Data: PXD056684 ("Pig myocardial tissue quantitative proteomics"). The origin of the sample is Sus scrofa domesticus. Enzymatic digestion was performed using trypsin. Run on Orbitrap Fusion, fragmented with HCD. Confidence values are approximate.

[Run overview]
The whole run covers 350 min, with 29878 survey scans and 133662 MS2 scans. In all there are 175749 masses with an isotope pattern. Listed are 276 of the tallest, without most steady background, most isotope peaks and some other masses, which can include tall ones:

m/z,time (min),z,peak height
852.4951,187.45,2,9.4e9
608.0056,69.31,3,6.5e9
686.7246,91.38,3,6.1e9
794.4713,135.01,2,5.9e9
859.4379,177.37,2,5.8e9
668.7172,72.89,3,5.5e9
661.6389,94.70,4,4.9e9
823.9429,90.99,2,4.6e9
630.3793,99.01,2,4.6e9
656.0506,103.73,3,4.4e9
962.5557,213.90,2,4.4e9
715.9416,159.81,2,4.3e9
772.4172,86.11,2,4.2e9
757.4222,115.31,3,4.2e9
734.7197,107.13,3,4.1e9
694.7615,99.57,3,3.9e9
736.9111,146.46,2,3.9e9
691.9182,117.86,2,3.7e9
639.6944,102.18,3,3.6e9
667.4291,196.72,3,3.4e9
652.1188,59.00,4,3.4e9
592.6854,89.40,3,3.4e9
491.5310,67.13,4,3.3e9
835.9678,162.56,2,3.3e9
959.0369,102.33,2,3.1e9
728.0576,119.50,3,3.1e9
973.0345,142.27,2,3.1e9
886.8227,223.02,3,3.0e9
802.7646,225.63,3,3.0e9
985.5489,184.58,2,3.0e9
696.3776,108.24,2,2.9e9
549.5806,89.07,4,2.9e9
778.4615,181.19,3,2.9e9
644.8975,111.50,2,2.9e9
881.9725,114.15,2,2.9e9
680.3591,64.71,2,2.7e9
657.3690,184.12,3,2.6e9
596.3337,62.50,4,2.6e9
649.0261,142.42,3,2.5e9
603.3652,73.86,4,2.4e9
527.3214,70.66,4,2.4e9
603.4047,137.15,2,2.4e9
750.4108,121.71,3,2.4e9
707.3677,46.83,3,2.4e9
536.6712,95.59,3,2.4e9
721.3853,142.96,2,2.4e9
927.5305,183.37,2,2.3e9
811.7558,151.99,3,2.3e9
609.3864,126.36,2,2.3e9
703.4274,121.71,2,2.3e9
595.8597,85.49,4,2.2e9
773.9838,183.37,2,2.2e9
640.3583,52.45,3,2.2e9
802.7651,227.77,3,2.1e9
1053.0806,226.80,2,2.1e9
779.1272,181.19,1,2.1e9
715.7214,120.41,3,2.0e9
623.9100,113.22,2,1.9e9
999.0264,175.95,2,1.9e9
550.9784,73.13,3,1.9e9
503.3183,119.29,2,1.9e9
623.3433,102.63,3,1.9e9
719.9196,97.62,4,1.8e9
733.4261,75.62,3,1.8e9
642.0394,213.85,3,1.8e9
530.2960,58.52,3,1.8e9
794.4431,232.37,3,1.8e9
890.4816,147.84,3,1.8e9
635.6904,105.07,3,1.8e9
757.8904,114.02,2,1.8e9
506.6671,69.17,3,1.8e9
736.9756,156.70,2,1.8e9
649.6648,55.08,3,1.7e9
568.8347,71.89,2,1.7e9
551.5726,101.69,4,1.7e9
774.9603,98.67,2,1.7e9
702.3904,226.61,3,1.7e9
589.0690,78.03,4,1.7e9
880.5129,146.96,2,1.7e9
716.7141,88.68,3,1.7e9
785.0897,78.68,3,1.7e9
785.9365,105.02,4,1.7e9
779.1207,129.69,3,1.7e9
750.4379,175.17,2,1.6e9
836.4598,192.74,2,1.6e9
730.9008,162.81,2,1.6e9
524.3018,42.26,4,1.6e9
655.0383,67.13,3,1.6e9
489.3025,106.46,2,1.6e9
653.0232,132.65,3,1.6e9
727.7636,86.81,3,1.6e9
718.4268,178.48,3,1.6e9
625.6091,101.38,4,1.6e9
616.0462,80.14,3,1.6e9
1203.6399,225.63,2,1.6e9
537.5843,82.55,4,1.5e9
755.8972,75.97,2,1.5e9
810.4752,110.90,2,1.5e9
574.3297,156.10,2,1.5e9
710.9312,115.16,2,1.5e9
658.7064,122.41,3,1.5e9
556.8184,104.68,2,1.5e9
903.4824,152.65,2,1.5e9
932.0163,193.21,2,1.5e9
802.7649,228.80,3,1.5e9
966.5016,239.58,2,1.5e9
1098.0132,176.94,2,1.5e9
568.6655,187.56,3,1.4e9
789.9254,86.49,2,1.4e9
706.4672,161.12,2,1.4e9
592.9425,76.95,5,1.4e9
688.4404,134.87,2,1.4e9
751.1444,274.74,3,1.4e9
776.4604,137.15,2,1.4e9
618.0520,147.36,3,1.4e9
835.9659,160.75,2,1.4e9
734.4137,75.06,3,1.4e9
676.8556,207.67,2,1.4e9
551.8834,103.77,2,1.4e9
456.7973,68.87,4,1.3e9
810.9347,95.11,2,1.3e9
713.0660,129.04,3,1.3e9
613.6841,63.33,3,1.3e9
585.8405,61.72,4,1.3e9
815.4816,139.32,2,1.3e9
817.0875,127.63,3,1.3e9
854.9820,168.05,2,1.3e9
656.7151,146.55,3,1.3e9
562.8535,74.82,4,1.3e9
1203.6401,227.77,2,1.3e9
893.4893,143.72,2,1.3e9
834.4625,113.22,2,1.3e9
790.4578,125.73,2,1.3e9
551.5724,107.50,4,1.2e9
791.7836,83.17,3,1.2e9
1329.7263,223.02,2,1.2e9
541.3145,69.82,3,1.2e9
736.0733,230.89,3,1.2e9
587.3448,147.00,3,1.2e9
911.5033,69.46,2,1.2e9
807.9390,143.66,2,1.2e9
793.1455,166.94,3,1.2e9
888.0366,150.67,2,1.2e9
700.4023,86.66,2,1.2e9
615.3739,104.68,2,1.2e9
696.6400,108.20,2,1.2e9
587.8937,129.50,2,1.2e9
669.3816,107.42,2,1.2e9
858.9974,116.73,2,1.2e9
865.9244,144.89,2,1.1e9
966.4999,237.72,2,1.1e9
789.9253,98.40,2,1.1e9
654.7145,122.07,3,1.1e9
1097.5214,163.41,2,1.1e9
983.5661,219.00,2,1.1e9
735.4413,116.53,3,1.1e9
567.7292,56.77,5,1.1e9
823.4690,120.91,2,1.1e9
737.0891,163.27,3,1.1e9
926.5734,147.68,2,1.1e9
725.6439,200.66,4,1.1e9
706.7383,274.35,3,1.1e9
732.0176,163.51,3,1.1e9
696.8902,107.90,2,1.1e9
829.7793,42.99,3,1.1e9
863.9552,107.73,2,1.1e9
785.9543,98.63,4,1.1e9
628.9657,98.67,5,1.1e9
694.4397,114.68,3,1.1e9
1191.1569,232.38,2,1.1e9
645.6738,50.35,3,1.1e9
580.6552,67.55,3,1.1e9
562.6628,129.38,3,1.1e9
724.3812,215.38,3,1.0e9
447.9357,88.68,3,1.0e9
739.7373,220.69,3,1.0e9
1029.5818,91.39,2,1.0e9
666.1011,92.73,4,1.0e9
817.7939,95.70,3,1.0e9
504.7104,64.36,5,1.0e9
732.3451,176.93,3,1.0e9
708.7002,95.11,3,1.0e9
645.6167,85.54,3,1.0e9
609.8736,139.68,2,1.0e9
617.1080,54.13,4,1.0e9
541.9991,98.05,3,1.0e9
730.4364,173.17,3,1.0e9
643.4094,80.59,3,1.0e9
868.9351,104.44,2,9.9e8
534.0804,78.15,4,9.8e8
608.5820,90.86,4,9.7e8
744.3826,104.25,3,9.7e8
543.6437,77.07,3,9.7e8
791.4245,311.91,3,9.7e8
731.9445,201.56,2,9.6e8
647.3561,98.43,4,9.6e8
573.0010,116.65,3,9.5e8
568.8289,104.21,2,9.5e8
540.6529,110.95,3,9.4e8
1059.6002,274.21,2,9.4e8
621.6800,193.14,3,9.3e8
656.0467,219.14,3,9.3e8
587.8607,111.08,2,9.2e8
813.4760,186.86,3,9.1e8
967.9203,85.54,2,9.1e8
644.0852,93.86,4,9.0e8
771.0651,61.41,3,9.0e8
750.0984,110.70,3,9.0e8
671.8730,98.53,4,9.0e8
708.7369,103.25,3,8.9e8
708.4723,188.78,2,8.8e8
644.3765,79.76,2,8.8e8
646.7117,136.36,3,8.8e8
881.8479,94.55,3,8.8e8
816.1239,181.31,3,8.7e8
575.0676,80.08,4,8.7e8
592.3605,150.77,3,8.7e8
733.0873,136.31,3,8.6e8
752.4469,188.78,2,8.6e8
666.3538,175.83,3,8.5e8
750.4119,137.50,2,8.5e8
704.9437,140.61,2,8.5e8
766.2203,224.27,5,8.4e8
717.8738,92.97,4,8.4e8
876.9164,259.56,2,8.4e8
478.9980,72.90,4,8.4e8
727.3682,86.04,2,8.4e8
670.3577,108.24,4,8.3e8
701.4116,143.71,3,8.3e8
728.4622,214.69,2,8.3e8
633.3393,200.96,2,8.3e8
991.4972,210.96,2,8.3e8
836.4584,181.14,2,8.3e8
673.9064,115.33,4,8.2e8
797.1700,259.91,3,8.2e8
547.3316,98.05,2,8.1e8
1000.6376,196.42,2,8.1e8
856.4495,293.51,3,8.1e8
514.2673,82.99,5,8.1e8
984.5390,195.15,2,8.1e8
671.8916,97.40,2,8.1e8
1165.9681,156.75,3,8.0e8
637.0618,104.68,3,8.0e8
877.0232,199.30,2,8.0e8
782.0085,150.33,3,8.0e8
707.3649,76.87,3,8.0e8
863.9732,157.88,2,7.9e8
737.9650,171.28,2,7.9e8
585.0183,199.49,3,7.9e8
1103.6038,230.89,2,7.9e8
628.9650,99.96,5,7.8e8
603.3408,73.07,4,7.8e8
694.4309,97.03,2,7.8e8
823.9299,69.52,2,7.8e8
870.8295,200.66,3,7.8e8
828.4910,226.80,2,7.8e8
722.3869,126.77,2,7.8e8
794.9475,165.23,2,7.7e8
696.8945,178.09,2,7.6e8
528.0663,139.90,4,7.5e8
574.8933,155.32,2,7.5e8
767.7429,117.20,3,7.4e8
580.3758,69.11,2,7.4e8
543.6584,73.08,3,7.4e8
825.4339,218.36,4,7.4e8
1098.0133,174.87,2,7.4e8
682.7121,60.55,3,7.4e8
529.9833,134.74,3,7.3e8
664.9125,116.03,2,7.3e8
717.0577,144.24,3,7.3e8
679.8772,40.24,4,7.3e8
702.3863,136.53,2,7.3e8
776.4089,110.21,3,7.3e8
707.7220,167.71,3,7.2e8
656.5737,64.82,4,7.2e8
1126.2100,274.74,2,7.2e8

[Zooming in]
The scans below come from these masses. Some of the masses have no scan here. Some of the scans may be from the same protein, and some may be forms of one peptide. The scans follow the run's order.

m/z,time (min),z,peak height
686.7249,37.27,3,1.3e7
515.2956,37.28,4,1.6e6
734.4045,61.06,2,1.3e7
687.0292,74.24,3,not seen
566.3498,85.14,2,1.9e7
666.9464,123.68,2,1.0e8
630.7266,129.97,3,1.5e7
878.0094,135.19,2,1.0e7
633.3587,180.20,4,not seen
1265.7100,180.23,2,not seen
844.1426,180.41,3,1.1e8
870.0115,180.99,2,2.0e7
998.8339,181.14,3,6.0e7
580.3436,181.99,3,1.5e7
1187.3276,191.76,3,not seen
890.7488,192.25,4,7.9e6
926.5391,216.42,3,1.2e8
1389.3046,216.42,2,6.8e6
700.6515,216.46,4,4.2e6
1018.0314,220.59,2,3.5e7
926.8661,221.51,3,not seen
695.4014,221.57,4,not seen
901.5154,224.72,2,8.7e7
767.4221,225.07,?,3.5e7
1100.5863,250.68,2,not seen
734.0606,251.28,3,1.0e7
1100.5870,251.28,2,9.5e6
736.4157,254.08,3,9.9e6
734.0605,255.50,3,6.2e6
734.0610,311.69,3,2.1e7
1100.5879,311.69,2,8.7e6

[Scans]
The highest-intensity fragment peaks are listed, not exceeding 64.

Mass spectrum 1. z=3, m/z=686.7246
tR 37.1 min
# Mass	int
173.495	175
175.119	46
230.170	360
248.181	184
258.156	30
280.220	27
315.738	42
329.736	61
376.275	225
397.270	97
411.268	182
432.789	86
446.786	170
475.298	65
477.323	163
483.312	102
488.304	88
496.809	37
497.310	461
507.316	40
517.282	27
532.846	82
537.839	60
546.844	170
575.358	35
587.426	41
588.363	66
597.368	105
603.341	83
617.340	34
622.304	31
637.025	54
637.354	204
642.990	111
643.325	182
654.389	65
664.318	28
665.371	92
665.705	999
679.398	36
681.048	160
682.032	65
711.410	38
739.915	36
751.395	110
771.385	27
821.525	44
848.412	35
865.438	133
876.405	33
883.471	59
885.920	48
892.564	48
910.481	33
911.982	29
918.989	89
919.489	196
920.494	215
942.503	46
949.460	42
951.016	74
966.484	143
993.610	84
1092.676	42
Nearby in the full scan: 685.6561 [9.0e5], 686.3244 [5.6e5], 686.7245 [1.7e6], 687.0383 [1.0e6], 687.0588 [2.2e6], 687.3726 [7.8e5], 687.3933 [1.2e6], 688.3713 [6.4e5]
Peak identities: 497.31 (b5++) | 230.17 (cleaved tag) | 376.28 (y1) | 637.35 (y3) | 411.27 (b3++) | 546.84 (b6++) | 446.79 (b4++) | 477.32 (y2) | 681.05 (p-NH3+++) | 966.48 (y6) | 865.44 (y5) | 751.40 (y4) | 597.37 (b7++) | 488.30 (b5-H2O++) | 993.61 (b5) | 588.36 (b7-H2O++) | 654.39 (b8++) | 329.74 (b2++) | 537.84 (b6-H2O++) | 892.56 (b4) | 821.53 (b3) | 1092.68 (b6) | 949.46 (y6-NH3) | 587.43 (b1) | 711.41 (b9++) | 848.41 (y5-NH3)
Candidate sequences:
* (tmt)-K(tmt)AYATVTNNC(cam)TK(tmt) (0.99)
From: Titin (A0A8D1CN76)

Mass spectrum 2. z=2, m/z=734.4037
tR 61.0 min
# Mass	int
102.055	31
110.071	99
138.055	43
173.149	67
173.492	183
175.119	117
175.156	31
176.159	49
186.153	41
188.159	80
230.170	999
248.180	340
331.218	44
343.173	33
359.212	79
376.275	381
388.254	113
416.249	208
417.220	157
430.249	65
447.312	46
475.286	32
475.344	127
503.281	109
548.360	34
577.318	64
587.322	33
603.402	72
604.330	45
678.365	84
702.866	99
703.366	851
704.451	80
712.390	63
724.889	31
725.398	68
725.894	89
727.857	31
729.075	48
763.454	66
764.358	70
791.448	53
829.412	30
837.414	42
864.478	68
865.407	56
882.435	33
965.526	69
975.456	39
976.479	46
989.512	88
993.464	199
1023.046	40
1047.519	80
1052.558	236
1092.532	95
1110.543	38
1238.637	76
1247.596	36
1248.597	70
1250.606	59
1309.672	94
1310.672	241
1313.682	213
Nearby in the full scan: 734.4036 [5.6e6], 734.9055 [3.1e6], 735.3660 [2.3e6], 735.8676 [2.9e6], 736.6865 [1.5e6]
Peak identities: 230.17 (cleaved tag) | 376.28 (y1) | 1052.56 (y7) | 416.25 (b1) | 993.46 (b6) | 475.34 (y2) | 388.25 (a1) | 503.28 (b2) | 1092.53 (b7) | 725.89 (p-NH3++) | 704.45 (y4) | 603.40 (y3) | 764.36 (b4) | 965.53 (y6) | 725.40 (p-H2O++) | 864.48 (y5) | 865.41 (b5) | 604.33 (b3) | 837.41 (a5) | 975.46 (b6-H2O) | 475.29 (a2)
Candidate sequences:
* (tmt)-WSTC(cam)TQVK(tmt) (0.99)
From: Titin (A0A8D1CN76)
Probable co-eluting peptide: (tmt)-EAFTLM(ox)DQNR/2 at m/z 735.36, with 175.12 (y1) | 417.22 (y3) | 430.25 (b2) | 577.32 (b3) | 678.37 (b4) | 791.45 (b5)

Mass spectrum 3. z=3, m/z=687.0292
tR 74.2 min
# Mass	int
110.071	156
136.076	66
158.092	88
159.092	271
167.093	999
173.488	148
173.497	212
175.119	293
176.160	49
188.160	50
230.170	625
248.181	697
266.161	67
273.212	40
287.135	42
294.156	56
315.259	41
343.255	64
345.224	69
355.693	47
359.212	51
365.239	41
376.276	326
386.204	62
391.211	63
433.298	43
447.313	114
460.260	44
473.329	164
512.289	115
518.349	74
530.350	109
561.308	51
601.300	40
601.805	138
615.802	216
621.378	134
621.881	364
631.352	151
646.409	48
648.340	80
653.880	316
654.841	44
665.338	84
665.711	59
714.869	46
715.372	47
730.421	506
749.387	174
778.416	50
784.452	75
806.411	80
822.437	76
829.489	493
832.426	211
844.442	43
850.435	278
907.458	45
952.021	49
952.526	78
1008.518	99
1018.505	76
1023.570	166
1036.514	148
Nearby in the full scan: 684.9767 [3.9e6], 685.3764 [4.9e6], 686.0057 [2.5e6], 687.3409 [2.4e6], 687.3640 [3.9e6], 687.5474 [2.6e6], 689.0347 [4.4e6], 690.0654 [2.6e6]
Peak identities: 230.17 (cleaved tag) | 730.42 (y7) | 829.49 (y8) | 175.12 (y1) | 850.44 (b6) | 159.09 (immonium W) | 615.80 (b8++) | 832.43 (b6-H2O) | 749.39 (b5) | 1023.57 (y9) | 110.07 (immonium H) | 631.35 (y6) | 1036.51 (b7) | 512.29 (y9++) | 1008.52 (a7) | 158.09 (y1-NH3) | 665.34 (b9++) | 648.34 (b4) | 822.44 (a6) | 1018.51 (b7-H2O) | 345.22 (y3) | 386.20 (int(VSQA)) | 359.21 (b1) | 561.31 (b3) | 715.37 (b10++ iso1) | 714.87 (b10++) | 460.26 (b2) | 287.14 (int(SQA))
Candidate sequences:
* (tmt)-ETTSTTWH(cam)VVSQAVAR (0.90)
From: Titin (A0A8D1CN76)

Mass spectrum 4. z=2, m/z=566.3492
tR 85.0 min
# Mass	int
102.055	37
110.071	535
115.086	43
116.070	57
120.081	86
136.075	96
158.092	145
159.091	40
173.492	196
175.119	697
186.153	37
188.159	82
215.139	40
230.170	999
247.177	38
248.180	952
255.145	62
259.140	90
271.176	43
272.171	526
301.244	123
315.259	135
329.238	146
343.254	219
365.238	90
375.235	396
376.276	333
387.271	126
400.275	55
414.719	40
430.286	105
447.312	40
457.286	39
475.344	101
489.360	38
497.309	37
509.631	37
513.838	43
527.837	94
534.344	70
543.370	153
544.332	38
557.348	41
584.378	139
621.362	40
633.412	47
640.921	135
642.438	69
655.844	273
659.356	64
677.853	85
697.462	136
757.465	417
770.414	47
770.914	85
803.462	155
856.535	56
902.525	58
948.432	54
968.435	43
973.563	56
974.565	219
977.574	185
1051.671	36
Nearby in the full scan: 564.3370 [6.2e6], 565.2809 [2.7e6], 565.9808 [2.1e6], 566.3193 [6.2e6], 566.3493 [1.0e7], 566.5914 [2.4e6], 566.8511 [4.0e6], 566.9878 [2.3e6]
Peak identities: 230.17 (cleaved tag) | 175.12 (y1) | 757.47 (b5) | 375.24 (y3) | 803.46 (y7) | 543.37 (b3) | 329.24 (b1) | 158.09 (y1-NH3) | 301.24 (a1) | 430.29 (b2) | 259.14 (y2-NH3) | 642.44 (b4) | 856.54 (b6) | 557.35 (p-H2O++)
Candidate sequences:
* (tmt)-VTLVDVTR (0.99)
From: Titin (A0A8D1CN76)

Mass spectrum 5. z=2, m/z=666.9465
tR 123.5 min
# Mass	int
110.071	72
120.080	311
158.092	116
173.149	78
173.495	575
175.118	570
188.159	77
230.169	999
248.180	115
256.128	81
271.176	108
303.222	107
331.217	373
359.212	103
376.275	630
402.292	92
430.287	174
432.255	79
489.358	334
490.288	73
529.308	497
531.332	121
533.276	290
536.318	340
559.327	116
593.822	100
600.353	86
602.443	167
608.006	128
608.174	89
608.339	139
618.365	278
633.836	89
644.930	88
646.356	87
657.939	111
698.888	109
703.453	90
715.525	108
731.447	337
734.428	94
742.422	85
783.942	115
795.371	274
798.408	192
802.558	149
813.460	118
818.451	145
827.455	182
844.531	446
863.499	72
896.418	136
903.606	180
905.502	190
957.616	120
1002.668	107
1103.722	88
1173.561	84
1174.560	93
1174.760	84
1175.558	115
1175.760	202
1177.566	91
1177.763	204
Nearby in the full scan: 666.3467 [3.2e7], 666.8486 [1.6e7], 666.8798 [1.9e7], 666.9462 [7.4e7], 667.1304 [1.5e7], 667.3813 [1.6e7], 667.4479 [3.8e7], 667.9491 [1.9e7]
Peak identities: 230.17 (cleaved tag) | 376.28 (y1) | 844.53 (b6) | 331.22 (b1) | 731.45 (b5) | 489.36 (y2) | 618.37 (b4) | 903.61 (y6) | 430.29 (b2) | 602.44 (y3) | 802.56 (y5) | 531.33 (b3) | 957.62 (b7) | 657.94 (p-H2O++) | 715.53 (y4) | 303.22 (a1) | 1002.67 (y7) | 402.29 (a2) | 703.45 (a5) | 600.35 (b4-H2O)
Candidate sequences:
* (tmt)-TVTSLIIK(tmt) (0.99)
From: Titin (A0A8D1CN76)
Probable co-eluting peptide: (tmt)-STDFDTFLR/2 at m/z 665.85, with 175.12 (y1) | 533.28 (b3) | 536.32 (y4) | 795.37 (b5) | 798.41 (y6) | 896.42 (b6)

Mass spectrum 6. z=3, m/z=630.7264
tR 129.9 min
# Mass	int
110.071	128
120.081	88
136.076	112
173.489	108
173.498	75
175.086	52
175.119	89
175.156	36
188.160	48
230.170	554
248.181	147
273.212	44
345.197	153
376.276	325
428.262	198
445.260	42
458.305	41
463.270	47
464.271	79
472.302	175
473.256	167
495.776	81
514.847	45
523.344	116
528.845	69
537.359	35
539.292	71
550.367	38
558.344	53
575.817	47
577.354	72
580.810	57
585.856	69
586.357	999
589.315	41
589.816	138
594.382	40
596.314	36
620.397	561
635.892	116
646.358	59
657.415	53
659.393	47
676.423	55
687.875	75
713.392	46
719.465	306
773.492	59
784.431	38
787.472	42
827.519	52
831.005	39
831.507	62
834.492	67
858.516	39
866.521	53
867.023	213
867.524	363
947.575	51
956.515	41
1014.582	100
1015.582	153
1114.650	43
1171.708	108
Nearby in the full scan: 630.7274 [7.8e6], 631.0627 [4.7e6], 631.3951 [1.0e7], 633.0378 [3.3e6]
Peak identities: 586.36 (b6++) | 620.40 (y3) | 230.17 (cleaved tag) | 376.28 (y1) | 719.47 (y4) | 472.30 (b4++) | 473.26 (b2) | 345.20 (b1) | 523.34 (y2) | 635.89 (b7++) | 1171.71 (b6) | 120.08 (immonium F) | 577.35 (b6-H2O++) | 528.85 (b5++) | 834.49 (y5) | 773.49 (y9++) | 558.34 (a3) | 947.58 (y6) | 445.26 (a2)
Candidate sequences:
* (tmt)-DQLK(tmt)IDVPFK(tmt) (0.99)
From: Titin (A0A8D1CN76)

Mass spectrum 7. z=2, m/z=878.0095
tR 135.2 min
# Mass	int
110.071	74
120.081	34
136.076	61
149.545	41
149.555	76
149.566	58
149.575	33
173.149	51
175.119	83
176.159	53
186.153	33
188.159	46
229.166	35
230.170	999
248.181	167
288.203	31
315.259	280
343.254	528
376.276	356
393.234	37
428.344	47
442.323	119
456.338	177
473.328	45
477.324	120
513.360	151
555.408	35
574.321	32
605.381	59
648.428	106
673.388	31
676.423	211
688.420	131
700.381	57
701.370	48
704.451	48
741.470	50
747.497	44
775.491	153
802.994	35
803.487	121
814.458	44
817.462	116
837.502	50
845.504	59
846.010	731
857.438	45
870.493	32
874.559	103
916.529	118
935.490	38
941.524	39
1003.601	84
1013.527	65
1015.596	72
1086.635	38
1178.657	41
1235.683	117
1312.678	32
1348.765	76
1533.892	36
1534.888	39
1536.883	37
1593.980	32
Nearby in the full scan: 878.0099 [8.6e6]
Peak identities: 230.17 (cleaved tag) | 846.01 (p-CH4SO++) | 343.25 (b1) | 376.28 (y1) | 315.26 (a1) | 676.42 (b4) | 456.34 (b2) | 775.49 (b5) | 513.36 (b3) | 688.42 (y4-CH4SO) | 477.32 (y2) | 916.53 (y6-CH4SO) | 1235.68 (y9-CH4SO) | 817.46 (y5-CH4SO) | 648.43 (a4) | 874.56 (b6) | 1003.60 (b7) | 1348.77 (y10-CH4SO) | 1015.60 (y7-CH4SO) | 136.08 (immonium Y) | 605.38 (y3) | 428.34 (a2) | 747.50 (a5) | 1178.66 (y8-CH4SO) | 1086.64 (b8-CH4SO)
Candidate sequences:
* (tmt)-IIGYVVEM(ox)QTK(tmt) (0.99)
From: Titin (A0A8D1CN76)

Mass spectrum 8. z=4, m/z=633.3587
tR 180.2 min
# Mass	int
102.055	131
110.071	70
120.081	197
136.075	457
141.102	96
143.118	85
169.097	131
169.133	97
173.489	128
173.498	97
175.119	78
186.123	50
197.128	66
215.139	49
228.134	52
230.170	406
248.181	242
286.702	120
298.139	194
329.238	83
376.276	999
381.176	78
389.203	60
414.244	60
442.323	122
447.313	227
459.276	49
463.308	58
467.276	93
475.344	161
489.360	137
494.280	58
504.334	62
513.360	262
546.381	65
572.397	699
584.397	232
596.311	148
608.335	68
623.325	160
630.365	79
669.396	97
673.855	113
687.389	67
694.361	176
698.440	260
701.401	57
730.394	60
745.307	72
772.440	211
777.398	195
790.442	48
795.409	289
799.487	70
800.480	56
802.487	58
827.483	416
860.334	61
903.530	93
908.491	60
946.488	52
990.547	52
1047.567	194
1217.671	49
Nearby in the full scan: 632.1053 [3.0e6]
Peak identities: 376.28 (y1) | 572.40 (y3) | 136.08 (immonium Y) | 827.48 (b6) | 230.17 (cleaved tag) | 513.36 (b3) | 698.44 (b5) | 584.40 (b4) | 298.14 (int(PAE)) | 1047.57 (b8) | 475.34 (y2) | 102.06 (immonium E) | 169.10 (int(PA)) | 442.32 (b2) | 286.70 (y3++) | 169.13 (int(PV-CO)) | 141.10 (int(PA-CO)) | 903.53 (y6) | 329.24 (b1) | 799.49 (a6) | 197.13 (int(PV)) | 908.49 (y15-NH3++) | 802.49 (y5) | 228.13 (int(GIG)) | 990.55 (b7) | 1217.67 (b10)
Candidate sequences:
* (tmt)-VLAANEYGIGLPAETTEPVK(tmt) (0.99)
From: Titin (A0A8D1CN76)

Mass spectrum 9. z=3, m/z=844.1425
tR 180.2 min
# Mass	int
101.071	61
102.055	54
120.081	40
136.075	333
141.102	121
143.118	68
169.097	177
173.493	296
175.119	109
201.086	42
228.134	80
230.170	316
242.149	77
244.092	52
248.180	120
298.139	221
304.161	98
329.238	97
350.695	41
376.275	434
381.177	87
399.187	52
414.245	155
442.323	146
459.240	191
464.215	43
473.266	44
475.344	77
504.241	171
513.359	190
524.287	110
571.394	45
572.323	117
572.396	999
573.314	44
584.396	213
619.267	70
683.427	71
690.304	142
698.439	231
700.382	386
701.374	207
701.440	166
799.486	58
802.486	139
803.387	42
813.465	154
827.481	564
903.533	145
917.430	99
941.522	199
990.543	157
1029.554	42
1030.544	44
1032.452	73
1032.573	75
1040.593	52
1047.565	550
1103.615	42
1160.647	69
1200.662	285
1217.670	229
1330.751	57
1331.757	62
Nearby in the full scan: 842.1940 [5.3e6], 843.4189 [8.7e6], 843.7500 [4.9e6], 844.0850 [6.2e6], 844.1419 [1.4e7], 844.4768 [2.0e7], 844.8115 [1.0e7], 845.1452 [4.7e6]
Same neutral mass as scan 8, at another charge and at about the same time. Shared peaks include scan 8's b7, b8, b10, y1, y2, y3, y5 and y6.
Peak identities: 572.40 (y3) | 827.48 (b6) | 1047.57 (b8) | 376.28 (y1) | 136.08 (immonium Y) | 230.17 (cleaved tag) | 1200.66 (y9) | 698.44 (b5) | 1217.67 (b10) | 298.14 (int(PAE)) | 584.40 (b4) | 513.36 (b3) | 169.10 (int(PA)) | 701.44 (y4) | 990.54 (b7) | 442.32 (b2) | 903.53 (y6) | 802.49 (y5) | 141.10 (int(PA-CO)) | 329.24 (b1) | 228.13 (int(GIG)) | 475.34 (y2) | 1032.57 (y7) | 683.43 (y4-H2O) | 1160.65 (b9) | 1331.76 (b11 iso1) | 799.49 (a6) | 1330.75 (b11) | 102.06 (immonium E) | 244.09 (int(NE)) | 399.19 (int(PAET)) | 1030.54 (b8-NH3) | 201.09 (int(AE)) | 1029.55 (b8-H2O) | 1103.62 (y8)
Candidate sequences:
* (tmt)-VLAANEYGIGLPAETTEPVK(tmt) (0.99)
From: Titin (A0A8D1CN76)
Probable co-eluting peptide: (tmt)-NDLQLQVQAEQDNLADAEER/3 at m/z 843.42, with 175.12 (y1) | 304.16 (y2) | 459.24 (b2) | 504.24 (y4) | 572.32 (b3) | 619.27 (y5) | 690.30 (y6) | 700.38 (b4) | 803.39 (y7) | 813.47 (b5) | 917.43 (y8) | 941.52 (b6) | 1032.45 (y9) | 1040.59 (b7)

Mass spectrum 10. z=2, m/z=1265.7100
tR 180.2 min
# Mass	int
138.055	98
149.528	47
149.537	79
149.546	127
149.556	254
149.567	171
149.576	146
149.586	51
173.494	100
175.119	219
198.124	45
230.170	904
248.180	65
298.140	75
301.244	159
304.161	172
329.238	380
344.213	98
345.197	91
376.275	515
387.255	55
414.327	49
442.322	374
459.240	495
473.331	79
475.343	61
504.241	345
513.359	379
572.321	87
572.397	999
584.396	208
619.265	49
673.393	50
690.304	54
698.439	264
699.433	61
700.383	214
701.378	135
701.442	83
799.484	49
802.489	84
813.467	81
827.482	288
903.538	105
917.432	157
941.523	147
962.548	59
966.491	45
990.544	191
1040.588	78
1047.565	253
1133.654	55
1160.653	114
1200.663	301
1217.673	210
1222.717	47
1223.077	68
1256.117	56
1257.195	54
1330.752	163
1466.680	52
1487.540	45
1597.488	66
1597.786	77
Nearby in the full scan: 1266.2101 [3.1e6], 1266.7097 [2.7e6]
The same neutral mass as scan 9, at another charge and at about the same time. The peaks in common include scan 9's b11, y1, y2, y3, y4, y5, y6 and y9.
Peak identities: 572.40 (y3) | 230.17 (cleaved tag) | 376.28 (y1) | 329.24 (b1) | 513.36 (b3) | 442.32 (b2) | 1200.66 (y9) | 827.48 (b6) | 698.44 (b5) | 1047.57 (b8) | 1217.67 (b10) | 584.40 (b4) | 990.54 (b7) | 1330.75 (b11) | 301.24 (a1) | 1160.65 (b9) | 903.54 (y6) | 802.49 (y5) | 701.44 (y4) | 298.14 (int(PAE)) | 475.34 (y2) | 962.55 (a7) | 1257.20 (p-NH3++) | 414.33 (a2) | 799.48 (a6)
Candidate sequences:
* (tmt)-VLAANEYGIGLPAETTEPVK(tmt) (0.99)
From: Titin (A0A8D1CN76)
Probable co-eluting peptide: (tmt)-NDLQLQVQAEQDNLADAEER/2 at m/z 1264.62, with 175.12 (y1) | 304.16 (y2) | 459.24 (b2) | 504.24 (y4) | 572.32 (b3) | 619.27 (y5) | 690.30 (y6) | 700.38 (b4) | 813.47 (b5) | 917.43 (y8) | 941.52 (b6) | 1040.59 (b7)

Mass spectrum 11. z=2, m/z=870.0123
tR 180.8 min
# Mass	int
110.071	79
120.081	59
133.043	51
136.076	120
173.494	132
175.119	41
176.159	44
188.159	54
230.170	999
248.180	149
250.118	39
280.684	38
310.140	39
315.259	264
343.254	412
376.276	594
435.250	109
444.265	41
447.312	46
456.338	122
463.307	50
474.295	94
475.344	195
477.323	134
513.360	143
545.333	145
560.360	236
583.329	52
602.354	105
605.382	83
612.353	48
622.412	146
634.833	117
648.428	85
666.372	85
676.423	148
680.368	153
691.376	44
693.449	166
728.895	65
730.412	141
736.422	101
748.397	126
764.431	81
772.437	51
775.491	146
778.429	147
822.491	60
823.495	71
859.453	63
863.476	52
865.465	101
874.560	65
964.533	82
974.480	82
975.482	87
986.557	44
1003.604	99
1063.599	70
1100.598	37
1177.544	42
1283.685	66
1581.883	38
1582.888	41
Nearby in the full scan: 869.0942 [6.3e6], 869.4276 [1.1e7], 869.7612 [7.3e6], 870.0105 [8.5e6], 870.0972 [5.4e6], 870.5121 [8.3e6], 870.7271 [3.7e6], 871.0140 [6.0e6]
Compared with scan 7, the neutral mass is about 15.99 Da lighter. Shared peaks include scan 7's b3, b4, b5, b6, b7, y1, y2 and y3.
Peak identities: 230.17 (cleaved tag) | 376.28 (y1) | 343.25 (b1) | 315.26 (a1) | 676.42 (b4) | 775.49 (b5) | 513.36 (b3) | 477.32 (y2) | 456.34 (b2) | 136.08 (immonium Y) | 865.47 (y5) | 736.42 (y4) | 1003.60 (b7) | 648.43 (a4) | 605.38 (y3) | 964.53 (y6) | 1063.60 (y7) | 1283.69 (y9) | 874.56 (b6)
Candidate sequences:
* (tmt)-IIGYVVEMQTK(tmt) (0.99)
From: Titin (A0A8D1CN76)
Probable co-eluting peptide: (tmt)-LMAGQEDSNGC(cam)INYEAFVK(tmt)/3 at m/z 868.76, with 474.30 (b2) | 475.34 (y2) | 545.33 (b3) | 602.35 (b4) | 622.41 (y3) | 693.45 (y4) | 730.41 (b5) | 822.49 (y5) | 859.45 (b6) | 974.48 (b7)

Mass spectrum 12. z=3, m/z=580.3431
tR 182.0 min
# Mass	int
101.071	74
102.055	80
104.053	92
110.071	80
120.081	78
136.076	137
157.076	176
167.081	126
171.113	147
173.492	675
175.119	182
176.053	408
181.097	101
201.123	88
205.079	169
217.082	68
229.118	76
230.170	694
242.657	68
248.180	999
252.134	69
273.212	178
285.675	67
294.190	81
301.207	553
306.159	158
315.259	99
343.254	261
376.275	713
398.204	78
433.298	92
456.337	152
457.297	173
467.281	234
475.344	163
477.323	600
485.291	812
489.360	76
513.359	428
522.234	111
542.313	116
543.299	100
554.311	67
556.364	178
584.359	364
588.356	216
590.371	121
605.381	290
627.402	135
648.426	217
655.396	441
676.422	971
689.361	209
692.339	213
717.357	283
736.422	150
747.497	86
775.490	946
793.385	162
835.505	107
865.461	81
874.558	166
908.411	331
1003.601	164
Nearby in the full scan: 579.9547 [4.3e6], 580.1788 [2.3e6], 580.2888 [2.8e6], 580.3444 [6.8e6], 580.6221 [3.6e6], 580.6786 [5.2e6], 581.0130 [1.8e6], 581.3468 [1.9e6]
The same neutral mass as scan 11, at another charge. The peaks in common include scan 11's b5, b6, b7, y1, y2, y3, y4 and y5.
Peak identities: 676.42 (b4) | 775.49 (b5) | 376.28 (y1) | 230.17 (cleaved tag) | 477.32 (y2) | 513.36 (b3) | 605.38 (y3) | 343.25 (b1) | 648.43 (a4) | 588.36 (y3-NH3) | 874.56 (b6) | 1003.60 (b7) | 456.34 (b2) | 736.42 (y4) | 136.08 (immonium Y) | 315.26 (a1) | 104.05 (immonium M) | 747.50 (a5) | 294.19 (y3-H2O++) | 865.46 (y5) | 102.06 (immonium E) | 101.07 (immonium Q)
Candidate sequences:
* (tmt)-IIGYVVEMQTK(tmt) (0.99)
From: Titin (A0A8D1CN76)

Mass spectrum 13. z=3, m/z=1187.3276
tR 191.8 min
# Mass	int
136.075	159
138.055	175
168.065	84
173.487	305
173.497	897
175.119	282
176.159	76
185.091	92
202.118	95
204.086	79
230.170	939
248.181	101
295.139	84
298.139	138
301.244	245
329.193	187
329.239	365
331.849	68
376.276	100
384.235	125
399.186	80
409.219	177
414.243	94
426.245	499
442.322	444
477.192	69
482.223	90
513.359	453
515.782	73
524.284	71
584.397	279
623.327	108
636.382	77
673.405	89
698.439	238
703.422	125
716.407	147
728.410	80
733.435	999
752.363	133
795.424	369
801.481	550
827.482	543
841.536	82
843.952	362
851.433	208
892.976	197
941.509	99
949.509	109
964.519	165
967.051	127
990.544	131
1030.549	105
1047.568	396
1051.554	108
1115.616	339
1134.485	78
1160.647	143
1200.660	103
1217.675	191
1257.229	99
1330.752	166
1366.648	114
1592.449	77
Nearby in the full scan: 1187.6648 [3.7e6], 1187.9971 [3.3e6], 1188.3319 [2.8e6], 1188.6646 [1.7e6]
Compared with scan 8, the neutral mass is about 1029.56 Da heavier. The peaks in common include that scan's b2, b3, b4, b5, b6, b7, b8 and b10. Moved by the same mass, divided by the ion's charge: scan 8's y3++ to 801.48 (y13++ here).
Peak identities: 733.44 (y7) | 230.17 (cleaved tag) | 801.48 (y13++) | 827.48 (b6) | 426.25 (y4) | 513.36 (b3) | 442.32 (b2) | 1047.57 (b8) | 329.24 (b1) | 1115.62 (y19++) | 175.12 (y1) | 584.40 (b4) | 301.24 (a1) | 698.44 (b5) | 1217.68 (b10) | 329.19 (y3) | 409.22 (y4-NH3) | 1330.75 (b11) | 136.08 (immonium Y) | 716.41 (y7-NH3) | 1160.65 (b9) | 298.14 (int(PAE)) | 990.54 (b7) | 967.05 (y16++) | 703.42 (y11++) | 949.51 (y9) | 1200.66 (y21++) | 673.41 (int(K(tmt)VSE)) | 399.19 (int(PAET)) | 636.38 (y6) | 515.78 (y10-H2O++)
Candidate sequences:
* (tmt)-VLAANEYGIGLPAETTEPVK(tmt)VSEPPLPPGR (0.99)
From: Titin (A0A8D1CN76)
Probable co-eluting peptide: (tmt)-YTEEVLSAEDPSQPPPPPLQHFLEQPVER/3 at m/z 1186.94, with 623.33 (b3) | 752.36 (b4) | 851.43 (b5) | 964.52 (b6) | 1051.55 (b7) | 1366.65 (b10)

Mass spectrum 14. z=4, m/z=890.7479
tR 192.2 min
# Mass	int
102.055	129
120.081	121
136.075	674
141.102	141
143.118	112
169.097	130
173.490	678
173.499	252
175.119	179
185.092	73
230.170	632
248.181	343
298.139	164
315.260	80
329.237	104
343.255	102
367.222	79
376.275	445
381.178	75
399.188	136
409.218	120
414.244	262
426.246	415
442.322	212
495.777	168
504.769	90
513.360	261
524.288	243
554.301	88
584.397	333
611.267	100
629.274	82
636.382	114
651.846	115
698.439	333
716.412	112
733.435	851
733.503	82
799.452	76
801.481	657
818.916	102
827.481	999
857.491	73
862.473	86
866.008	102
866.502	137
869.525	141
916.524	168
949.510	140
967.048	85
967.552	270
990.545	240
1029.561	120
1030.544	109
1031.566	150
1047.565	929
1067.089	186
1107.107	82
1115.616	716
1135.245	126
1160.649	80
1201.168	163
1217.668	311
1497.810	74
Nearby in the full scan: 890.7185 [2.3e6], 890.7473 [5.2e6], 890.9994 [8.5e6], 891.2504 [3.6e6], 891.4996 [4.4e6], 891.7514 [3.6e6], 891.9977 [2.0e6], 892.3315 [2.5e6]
Same neutral mass as scan 13, at another charge and at about the same time. Recurring here: scan 13's y1, y4, y6, y7, y9, y13++, y16++ and y19++.
Peak identities: 827.48 (b6) | 1047.57 (b8) | 733.44 (y7) | 1115.62 (y19++) | 136.08 (immonium Y) | 801.48 (y13++) | 230.17 (cleaved tag) | 426.25 (y4) | 584.40 (b4) | 698.44 (b5) | 1217.67 (b10) | 513.36 (b3) | 990.55 (b7) | 442.32 (b2) | 1067.09 (y18++) | 175.12 (y1) | 916.52 (y15++) | 298.14 (int(PAE)) | 1031.57 (y17++) | 141.10 (int(PA-CO)) | 869.53 (int(PVK(tmt)VSE)) | 949.51 (y9) | 399.19 (int(PAET)) | 169.10 (int(PA)) | 102.06 (immonium E) | 1029.56 (b8-H2O) | 409.22 (y4-NH3) | 636.38 (y6) | 716.41 (y7-NH3) | 1030.54 (b8-NH3) | 329.24 (b1) | 866.01 (y14++) | 862.47 (y8) | 967.05 (y16++) | 1107.11 (y19-NH3++) | 629.27 (int(PAETTE)) | 1160.65 (b9) | 367.22 (y7++) | 857.49 (y23+++)
Candidate sequences:
* (tmt)-VLAANEYGIGLPAETTEPVK(tmt)VSEPPLPPGR (0.99)
From: Titin (A0A8D1CN76)

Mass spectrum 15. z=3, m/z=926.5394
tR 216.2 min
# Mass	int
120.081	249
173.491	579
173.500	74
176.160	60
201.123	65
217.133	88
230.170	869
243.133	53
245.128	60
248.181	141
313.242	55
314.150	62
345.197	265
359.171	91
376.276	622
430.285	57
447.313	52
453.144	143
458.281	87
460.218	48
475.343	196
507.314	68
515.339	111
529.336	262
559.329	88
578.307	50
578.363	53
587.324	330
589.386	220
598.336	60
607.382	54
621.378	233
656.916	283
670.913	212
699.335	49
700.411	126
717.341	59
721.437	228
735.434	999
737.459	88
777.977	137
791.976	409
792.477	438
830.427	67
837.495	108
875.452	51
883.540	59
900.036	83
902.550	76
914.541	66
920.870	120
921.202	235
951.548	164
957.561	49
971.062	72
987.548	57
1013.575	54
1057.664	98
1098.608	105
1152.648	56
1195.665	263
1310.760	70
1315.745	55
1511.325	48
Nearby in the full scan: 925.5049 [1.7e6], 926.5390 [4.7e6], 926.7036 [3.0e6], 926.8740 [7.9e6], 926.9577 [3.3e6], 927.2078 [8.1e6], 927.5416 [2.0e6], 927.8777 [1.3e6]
Peak identities: 735.43 (b9++) | 230.17 (cleaved tag) | 376.28 (y1) | 792.48 (b10++ iso1) | 791.98 (b10++) | 587.32 (b3) | 345.20 (b1) | 1195.67 (y8) | 529.34 (b5++) | 120.08 (immonium F) | 921.20 (p-NH3+++ iso1) | 621.38 (b7++) | 589.39 (y3) | 670.91 (b8++) | 475.34 (y2) | 951.55 (y6) | 700.41 (b4) | 920.87 (p-NH3+++) | 837.50 (y5) | 1098.61 (y7) | 1057.66 (b5) | 359.17 (int(PFN)) | 559.33 (a3) | 217.13 (int(PF-CO)) | 458.28 (b2) | 971.06 (b13++) | 598.34 (y8++) | 245.13 (int(PF)) | 430.29 (a2) | 243.13 (int(IE)) | 460.22 (int(PFNT))
Candidate sequences:
* (tmt)-DIEIK(tmt)PSVELPFNTFNVK(tmt) (0.99)
From: Titin (A0A8D1CN76)

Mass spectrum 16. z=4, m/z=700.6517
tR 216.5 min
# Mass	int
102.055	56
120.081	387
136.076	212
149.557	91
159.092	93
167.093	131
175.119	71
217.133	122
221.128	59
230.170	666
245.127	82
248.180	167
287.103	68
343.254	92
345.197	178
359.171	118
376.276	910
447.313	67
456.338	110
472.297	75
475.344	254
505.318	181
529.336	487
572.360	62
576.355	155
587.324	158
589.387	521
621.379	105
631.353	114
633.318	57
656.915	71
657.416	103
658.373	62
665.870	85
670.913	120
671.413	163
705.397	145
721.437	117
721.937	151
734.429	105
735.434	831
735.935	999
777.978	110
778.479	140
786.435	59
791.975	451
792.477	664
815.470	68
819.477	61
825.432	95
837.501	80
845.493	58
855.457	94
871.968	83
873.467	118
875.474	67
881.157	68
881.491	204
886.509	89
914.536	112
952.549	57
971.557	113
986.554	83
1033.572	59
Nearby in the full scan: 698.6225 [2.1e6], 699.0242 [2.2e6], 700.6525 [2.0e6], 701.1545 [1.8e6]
Peak identities: no assignments
Candidate sequences: unidentified

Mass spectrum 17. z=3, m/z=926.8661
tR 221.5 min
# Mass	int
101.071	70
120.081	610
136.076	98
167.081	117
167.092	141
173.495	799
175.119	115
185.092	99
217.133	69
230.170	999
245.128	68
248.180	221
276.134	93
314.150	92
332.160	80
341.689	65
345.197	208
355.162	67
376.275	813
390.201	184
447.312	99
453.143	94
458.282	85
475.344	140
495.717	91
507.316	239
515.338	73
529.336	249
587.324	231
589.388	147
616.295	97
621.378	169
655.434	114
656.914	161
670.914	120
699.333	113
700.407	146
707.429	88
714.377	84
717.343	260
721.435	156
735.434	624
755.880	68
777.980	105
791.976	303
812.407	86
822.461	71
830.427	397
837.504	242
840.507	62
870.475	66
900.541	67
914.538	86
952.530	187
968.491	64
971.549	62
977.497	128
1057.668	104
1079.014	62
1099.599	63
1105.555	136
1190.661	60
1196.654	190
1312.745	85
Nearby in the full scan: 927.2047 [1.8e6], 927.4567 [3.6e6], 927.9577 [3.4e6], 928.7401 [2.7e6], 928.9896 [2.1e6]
Relative to scan 15, the neutral mass is about 0.98 Da heavier. Recurring here: that scan's b7++, b8++, b9++, b10++, y1, y2, y3 and y5. Moved by the same mass, divided by the ion's charge: that scan's b13++ to 971.55, y6 to 952.53, y7 to 1099.60, y8 to 1196.65.
Peak identities: 230.17 (cleaved tag) | 376.28 (y1) | 735.43 (b9++) | 120.08 (immonium F) | 791.98 (b10++) | 529.34 (b5++) | 837.50 (y5) | 587.32 (b3) | 345.20 (b1) | 1196.65 (y8) | 952.53 (y6) | 621.38 (b7++) | 589.39 (y3) | 700.41 (b4) | 475.34 (y2) | 670.91 (b8++) | 167.08 (int(PS-H2O)) | 655.43 (int(IK(tmt)PS)) | 1057.67 (b5) | 185.09 (int(PS)) | 458.28 (b2) | 217.13 (int(PF-CO)) | 245.13 (int(PF)) | 1099.60 (y7) | 971.55 (b13++) | 840.51 (b11++)
Candidate sequences:
* (tmt)-DIEIK(tmt)PSVELPFN(deam)TFNVK(tmt) (0.99)
From: Titin (A0A8D1CN76)

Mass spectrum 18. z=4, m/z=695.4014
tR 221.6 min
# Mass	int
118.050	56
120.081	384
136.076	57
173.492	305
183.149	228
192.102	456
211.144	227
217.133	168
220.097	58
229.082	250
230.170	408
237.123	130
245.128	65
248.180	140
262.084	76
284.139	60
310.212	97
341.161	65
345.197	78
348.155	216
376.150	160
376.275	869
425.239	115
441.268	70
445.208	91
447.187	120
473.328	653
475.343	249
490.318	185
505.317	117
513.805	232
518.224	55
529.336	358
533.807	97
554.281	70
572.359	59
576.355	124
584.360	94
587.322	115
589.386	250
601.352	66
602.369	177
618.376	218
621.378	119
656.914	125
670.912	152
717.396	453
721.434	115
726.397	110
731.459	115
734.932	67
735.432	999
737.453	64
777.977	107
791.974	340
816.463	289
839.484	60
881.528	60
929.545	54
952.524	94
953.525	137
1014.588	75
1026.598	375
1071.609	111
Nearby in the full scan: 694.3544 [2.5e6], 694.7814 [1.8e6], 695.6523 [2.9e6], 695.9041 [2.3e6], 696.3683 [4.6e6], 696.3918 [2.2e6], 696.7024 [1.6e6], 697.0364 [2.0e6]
The same neutral mass as scan 17, at another charge and at about the same time. Recurring here: that scan's b7++, b8++, b9++, b10++, y1, y2, y3 and y6.
Peak identities: 735.43 (b9++) | 376.28 (y1) | 230.17 (cleaved tag) | 120.08 (immonium F) | 529.34 (b5++) | 791.97 (b10++) | 589.39 (y3) | 475.34 (y2) | 670.91 (b8++) | 621.38 (b7++) | 587.32 (b3) | 952.52 (y6) | 345.20 (b1) | 572.36 (y3-NH3)
Candidate sequences:
* (tmt)-DIEIK(tmt)PSVELPFN(deam)TFNVK(tmt) (0.95)
From: Titin (A0A8D1CN76)

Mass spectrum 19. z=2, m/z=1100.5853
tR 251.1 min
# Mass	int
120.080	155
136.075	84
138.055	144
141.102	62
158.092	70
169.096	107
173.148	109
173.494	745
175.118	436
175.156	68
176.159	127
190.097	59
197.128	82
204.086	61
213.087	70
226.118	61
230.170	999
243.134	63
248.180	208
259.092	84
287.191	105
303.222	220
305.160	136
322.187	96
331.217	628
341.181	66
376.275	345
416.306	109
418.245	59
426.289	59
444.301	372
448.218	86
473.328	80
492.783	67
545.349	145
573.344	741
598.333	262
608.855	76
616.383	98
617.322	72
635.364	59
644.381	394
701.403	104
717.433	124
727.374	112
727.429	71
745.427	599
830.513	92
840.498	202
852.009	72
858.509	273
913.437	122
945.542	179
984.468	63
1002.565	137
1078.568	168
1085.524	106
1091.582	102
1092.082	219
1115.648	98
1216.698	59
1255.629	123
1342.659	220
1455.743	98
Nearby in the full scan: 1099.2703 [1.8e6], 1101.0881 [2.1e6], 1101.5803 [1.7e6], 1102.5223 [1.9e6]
Peak identities: 230.17 (cleaved tag) | 573.34 (b3) | 331.22 (b1) | 745.43 (b5) | 175.12 (y1) | 644.38 (b4) | 444.30 (b2) | 858.51 (b6) | 598.33 (y4) | 303.22 (a1) | 1342.66 (y12) | 1092.08 (p-NH3++) | 840.50 (b6-H2O) | 945.54 (b7) | 120.08 (immonium F) | 545.35 (a3) | 1002.57 (b8) | 305.16 (y2-NH3) | 717.43 (a5) | 1255.63 (y11) | 913.44 (y7) | 727.37 (y5) | 416.31 (a2) | 1085.52 (y9) | 1091.58 (p-H2O++) | 616.38 (a4) | 1115.65 (b9) | 1455.74 (y13) | 322.19 (y2) | 830.51 (a6) | 259.09 (int(EE)) | 136.08 (immonium Y) | 158.09 (y1-NH3) | 243.13 (int(LE)) | 984.47 (y8) | 426.29 (b2-H2O) | 1216.70 (b10) | 418.25 (y3-NH3)
Candidate sequences:
* (tmt)-TLEATISGLTAGEEYIFR (0.99)
From: Titin (A0A8D1CN76)

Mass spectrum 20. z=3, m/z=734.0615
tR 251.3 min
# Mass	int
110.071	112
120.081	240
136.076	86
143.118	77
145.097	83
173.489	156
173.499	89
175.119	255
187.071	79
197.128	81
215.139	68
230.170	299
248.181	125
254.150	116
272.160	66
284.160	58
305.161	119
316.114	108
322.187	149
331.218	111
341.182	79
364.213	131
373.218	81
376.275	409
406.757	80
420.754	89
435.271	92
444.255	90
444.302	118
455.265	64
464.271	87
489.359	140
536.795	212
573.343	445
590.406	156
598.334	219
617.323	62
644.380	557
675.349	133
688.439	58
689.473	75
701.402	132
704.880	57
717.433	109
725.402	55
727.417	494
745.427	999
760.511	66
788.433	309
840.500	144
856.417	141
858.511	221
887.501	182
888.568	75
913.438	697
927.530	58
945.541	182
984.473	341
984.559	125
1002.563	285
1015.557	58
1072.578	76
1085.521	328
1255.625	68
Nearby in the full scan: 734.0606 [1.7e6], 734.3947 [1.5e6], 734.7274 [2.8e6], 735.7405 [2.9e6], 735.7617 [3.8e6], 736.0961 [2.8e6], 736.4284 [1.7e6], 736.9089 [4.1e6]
Same neutral mass as scan 19, in a different charge state and at about the same time. Shared peaks include that scan's b8, y1, y2, y4, y7, y8, y9 and y11.
Peak identities: 745.43 (b5) | 913.44 (y7) | 644.38 (b4) | 727.42 (b5-H2O) | 573.34 (b3) | 984.47 (y8) | 1085.52 (y9) | 230.17 (cleaved tag) | 1002.56 (b8) | 175.12 (y1) | 120.08 (immonium F) | 858.51 (b6) | 598.33 (y4) | 945.54 (b7) | 322.19 (y2) | 840.50 (b6-H2O) | 856.42 (y6) | 984.56 (b8-H2O) | 305.16 (y2-NH3) | 444.30 (b2) | 254.15 (int(GLT-H2O)) | 331.22 (b1) | 717.43 (a5) | 316.11 (int(GEE)) | 435.27 (y3) | 136.08 (immonium Y) | 197.13 (int(TI-H2O)) | 187.07 (int(GE)) | 1255.63 (y11) | 215.14 (int(TI)) | 272.16 (int(GLT)) | 927.53 (b7-H2O)
Candidate sequences:
* (tmt)-TLEATISGLTAGEEYIFR (0.99)
From: Titin (A0A8D1CN76)

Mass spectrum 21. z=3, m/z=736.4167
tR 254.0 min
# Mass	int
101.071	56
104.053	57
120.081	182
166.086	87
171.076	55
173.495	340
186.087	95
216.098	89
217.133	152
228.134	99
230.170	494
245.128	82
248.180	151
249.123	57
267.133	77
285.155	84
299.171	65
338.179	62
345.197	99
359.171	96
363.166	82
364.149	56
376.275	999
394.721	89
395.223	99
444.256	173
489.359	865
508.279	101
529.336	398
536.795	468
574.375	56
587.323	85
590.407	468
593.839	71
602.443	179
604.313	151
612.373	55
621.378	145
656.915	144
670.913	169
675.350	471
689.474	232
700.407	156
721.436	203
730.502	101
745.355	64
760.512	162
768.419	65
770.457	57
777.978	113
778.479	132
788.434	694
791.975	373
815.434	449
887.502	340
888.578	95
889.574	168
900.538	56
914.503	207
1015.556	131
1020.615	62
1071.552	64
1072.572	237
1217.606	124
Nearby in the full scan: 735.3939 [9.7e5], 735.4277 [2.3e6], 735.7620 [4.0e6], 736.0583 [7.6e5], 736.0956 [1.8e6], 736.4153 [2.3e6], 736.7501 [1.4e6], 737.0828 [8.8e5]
Relative to scan 15, the neutral mass is about 570.37 Da lighter. Recurring here: that scan's b1, b3, b4, b5++, b7++, b8++ and b10++. Shifted by that mass: scan 15's y5 to 267.13 (y2 here).
Peak identities: 230.17 (cleaved tag) | 529.34 (b5++) | 791.98 (b10++) | 120.08 (immonium F) | 670.91 (b8++) | 700.41 (b4) | 621.38 (b7++) | 345.20 (b1) | 166.09 (y1) | 587.32 (b3) | 363.17 (y3-H2O) | 267.13 (y2) | 249.12 (y2-H2O) | 364.15 (y3-NH3) | 612.37 (b7-H2O++)
Candidate sequences:
* (tmt)-DIEIK(tmt)PSVELPFNTF (0.99)
From: Titin (A0A8D1CN76)

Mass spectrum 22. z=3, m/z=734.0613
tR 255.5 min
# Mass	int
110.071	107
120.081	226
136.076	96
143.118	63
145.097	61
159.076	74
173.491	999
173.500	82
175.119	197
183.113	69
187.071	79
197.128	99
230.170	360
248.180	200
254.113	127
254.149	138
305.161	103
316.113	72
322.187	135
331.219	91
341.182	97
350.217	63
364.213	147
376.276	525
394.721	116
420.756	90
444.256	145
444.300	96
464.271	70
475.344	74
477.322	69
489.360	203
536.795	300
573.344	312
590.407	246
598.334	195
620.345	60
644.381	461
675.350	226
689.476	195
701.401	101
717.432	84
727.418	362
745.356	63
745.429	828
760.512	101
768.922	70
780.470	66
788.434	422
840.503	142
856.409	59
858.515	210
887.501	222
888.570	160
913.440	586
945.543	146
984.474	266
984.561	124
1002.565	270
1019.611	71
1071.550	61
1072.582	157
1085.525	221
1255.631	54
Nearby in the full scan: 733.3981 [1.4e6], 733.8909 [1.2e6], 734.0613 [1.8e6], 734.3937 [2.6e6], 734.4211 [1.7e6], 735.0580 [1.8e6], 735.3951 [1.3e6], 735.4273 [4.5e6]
The same precursor as scan 20, but 4 min later. Shared peaks include that scan's b8, y1, y2, y4, y7, y8, y9 and y11.
Peak identities: 745.43 (b5) | 913.44 (y7) | 644.38 (b4) | 727.42 (b5-H2O) | 230.17 (cleaved tag) | 573.34 (b3) | 1002.57 (b8) | 984.47 (y8) | 120.08 (immonium F) | 1085.53 (y9) | 858.52 (b6) | 175.12 (y1) | 598.33 (y4) | 945.54 (b7) | 840.50 (b6-H2O) | 322.19 (y2) | 984.56 (b8-H2O) | 305.16 (y2-NH3) | 136.08 (immonium Y) | 444.30 (b2) | 331.22 (b1) | 717.43 (a5) | 187.07 (int(GE)) | 159.08 (int(GE-CO)) | 316.11 (int(GEE)) | 1255.63 (y11)
Candidate sequences:
* (tmt)-TLEATISGLTAGEEYIFR (0.99)
From: Titin (A0A8D1CN76)

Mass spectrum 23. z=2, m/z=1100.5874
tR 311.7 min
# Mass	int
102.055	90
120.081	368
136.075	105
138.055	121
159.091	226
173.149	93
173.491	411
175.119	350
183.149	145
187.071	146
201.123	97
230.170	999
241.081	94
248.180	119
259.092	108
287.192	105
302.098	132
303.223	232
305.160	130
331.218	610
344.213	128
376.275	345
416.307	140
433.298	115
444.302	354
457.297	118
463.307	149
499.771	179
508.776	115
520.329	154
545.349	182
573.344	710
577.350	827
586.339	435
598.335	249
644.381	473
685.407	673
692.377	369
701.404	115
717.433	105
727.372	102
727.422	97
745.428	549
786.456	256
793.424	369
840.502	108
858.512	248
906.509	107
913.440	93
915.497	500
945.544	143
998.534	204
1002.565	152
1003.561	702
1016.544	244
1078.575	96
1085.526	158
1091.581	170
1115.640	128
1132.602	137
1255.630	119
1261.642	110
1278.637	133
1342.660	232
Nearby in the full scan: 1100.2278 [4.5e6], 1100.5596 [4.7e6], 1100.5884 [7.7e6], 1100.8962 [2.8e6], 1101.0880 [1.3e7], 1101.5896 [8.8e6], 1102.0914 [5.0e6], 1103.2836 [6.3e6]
Same neutral mass as scan 22, in a different charge state, but 56 min later. Recurring here: that scan's b6, b7, b8, y1, y4, y7, y9 and y11.
Peak identities: 230.17 (cleaved tag) | 573.34 (b3) | 331.22 (b1) | 745.43 (b5) | 644.38 (b4) | 120.08 (immonium F) | 444.30 (b2) | 175.12 (y1) | 598.34 (y4) | 858.51 (b6) | 303.22 (a1) | 1342.66 (y12) | 545.35 (a3) | 1091.58 (p-H2O++) | 1085.53 (y9) | 1002.57 (b8) | 945.54 (b7) | 416.31 (a2) | 305.16 (y2-NH3) | 1115.64 (b9) | 1255.63 (y11) | 840.50 (b6-H2O) | 717.43 (a5) | 136.08 (immonium Y) | 727.37 (y5) | 727.42 (b5-H2O) | 913.44 (y7) | 102.06 (immonium E)
Candidate sequences:
* (tmt)-TLEATISGLTAGEEYIFR (0.99)
From: Titin (A0A8D1CN76)

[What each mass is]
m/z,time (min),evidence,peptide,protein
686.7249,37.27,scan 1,(tmt)-K(tmt)AYATVTNNC(cam)TK(tmt),Titin (A0A8D1CN76)
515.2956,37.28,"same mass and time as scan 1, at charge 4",(tmt)-K(tmt)AYATVTNNC(cam)TK(tmt),Titin (A0A8D1CN76)
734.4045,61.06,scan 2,(tmt)-WSTC(cam)TQVK(tmt),Titin (A0A8D1CN76)
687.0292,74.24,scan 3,(tmt)-ETTSTTWH(cam)VVSQAVAR,Titin (A0A8D1CN76)
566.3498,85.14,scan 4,(tmt)-VTLVDVTR,Titin (A0A8D1CN76)
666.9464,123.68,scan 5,(tmt)-TVTSLIIK(tmt),Titin (A0A8D1CN76)
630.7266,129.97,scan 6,(tmt)-DQLK(tmt)IDVPFK(tmt),Titin (A0A8D1CN76)
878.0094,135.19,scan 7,(tmt)-IIGYVVEM(ox)QTK(tmt),Titin (A0A8D1CN76)
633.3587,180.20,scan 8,(tmt)-VLAANEYGIGLPAETTEPVK(tmt),Titin (A0A8D1CN76)
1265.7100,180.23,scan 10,(tmt)-VLAANEYGIGLPAETTEPVK(tmt),Titin (A0A8D1CN76)
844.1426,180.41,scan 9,(tmt)-VLAANEYGIGLPAETTEPVK(tmt),Titin (A0A8D1CN76)
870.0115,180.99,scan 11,(tmt)-IIGYVVEMQTK(tmt),Titin (A0A8D1CN76)
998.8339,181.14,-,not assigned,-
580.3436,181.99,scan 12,(tmt)-IIGYVVEMQTK(tmt),Titin (A0A8D1CN76)
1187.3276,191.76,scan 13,(tmt)-VLAANEYGIGLPAETTEPVK(tmt)VSEPPLPPGR,Titin (A0A8D1CN76)
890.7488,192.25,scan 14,(tmt)-VLAANEYGIGLPAETTEPVK(tmt)VSEPPLPPGR,Titin (A0A8D1CN76)
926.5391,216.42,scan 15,(tmt)-DIEIK(tmt)PSVELPFNTFNVK(tmt),Titin (A0A8D1CN76)
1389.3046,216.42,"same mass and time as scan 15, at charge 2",(tmt)-DIEIK(tmt)PSVELPFNTFNVK(tmt),Titin (A0A8D1CN76)
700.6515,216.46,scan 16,not assigned,-
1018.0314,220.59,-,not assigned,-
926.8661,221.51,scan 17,(tmt)-DIEIK(tmt)PSVELPFN(deam)TFNVK(tmt),Titin (A0A8D1CN76)
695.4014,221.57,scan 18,(tmt)-DIEIK(tmt)PSVELPFN(deam)TFNVK(tmt),Titin (A0A8D1CN76)
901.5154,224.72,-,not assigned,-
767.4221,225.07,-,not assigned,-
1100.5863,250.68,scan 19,(tmt)-TLEATISGLTAGEEYIFR,Titin (A0A8D1CN76)
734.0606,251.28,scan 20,(tmt)-TLEATISGLTAGEEYIFR,Titin (A0A8D1CN76)
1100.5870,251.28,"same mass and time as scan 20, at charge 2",(tmt)-TLEATISGLTAGEEYIFR,Titin (A0A8D1CN76)
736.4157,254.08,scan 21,(tmt)-DIEIK(tmt)PSVELPFNTF,Titin (A0A8D1CN76)
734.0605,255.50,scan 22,(tmt)-TLEATISGLTAGEEYIFR,Titin (A0A8D1CN76)
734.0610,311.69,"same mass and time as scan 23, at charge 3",(tmt)-TLEATISGLTAGEEYIFR,Titin (A0A8D1CN76)
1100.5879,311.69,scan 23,(tmt)-TLEATISGLTAGEEYIFR,Titin (A0A8D1CN76)

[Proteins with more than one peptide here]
- Scans 1, 2, 3, 4, 5, 6, 7, 8, 9, 10, 11, 12, 13, 14, 15, 17, 18, 19, 20, 21, 22 and 23: 12 peptides of Titin (A0A8D1CN76). These scans cover residues 18840-18851, 18869-18906, 18924-18934, 18939-18964, 18987-19004, 19007-19016, 19045-19052 and 19125-19140 of its 27023 residues.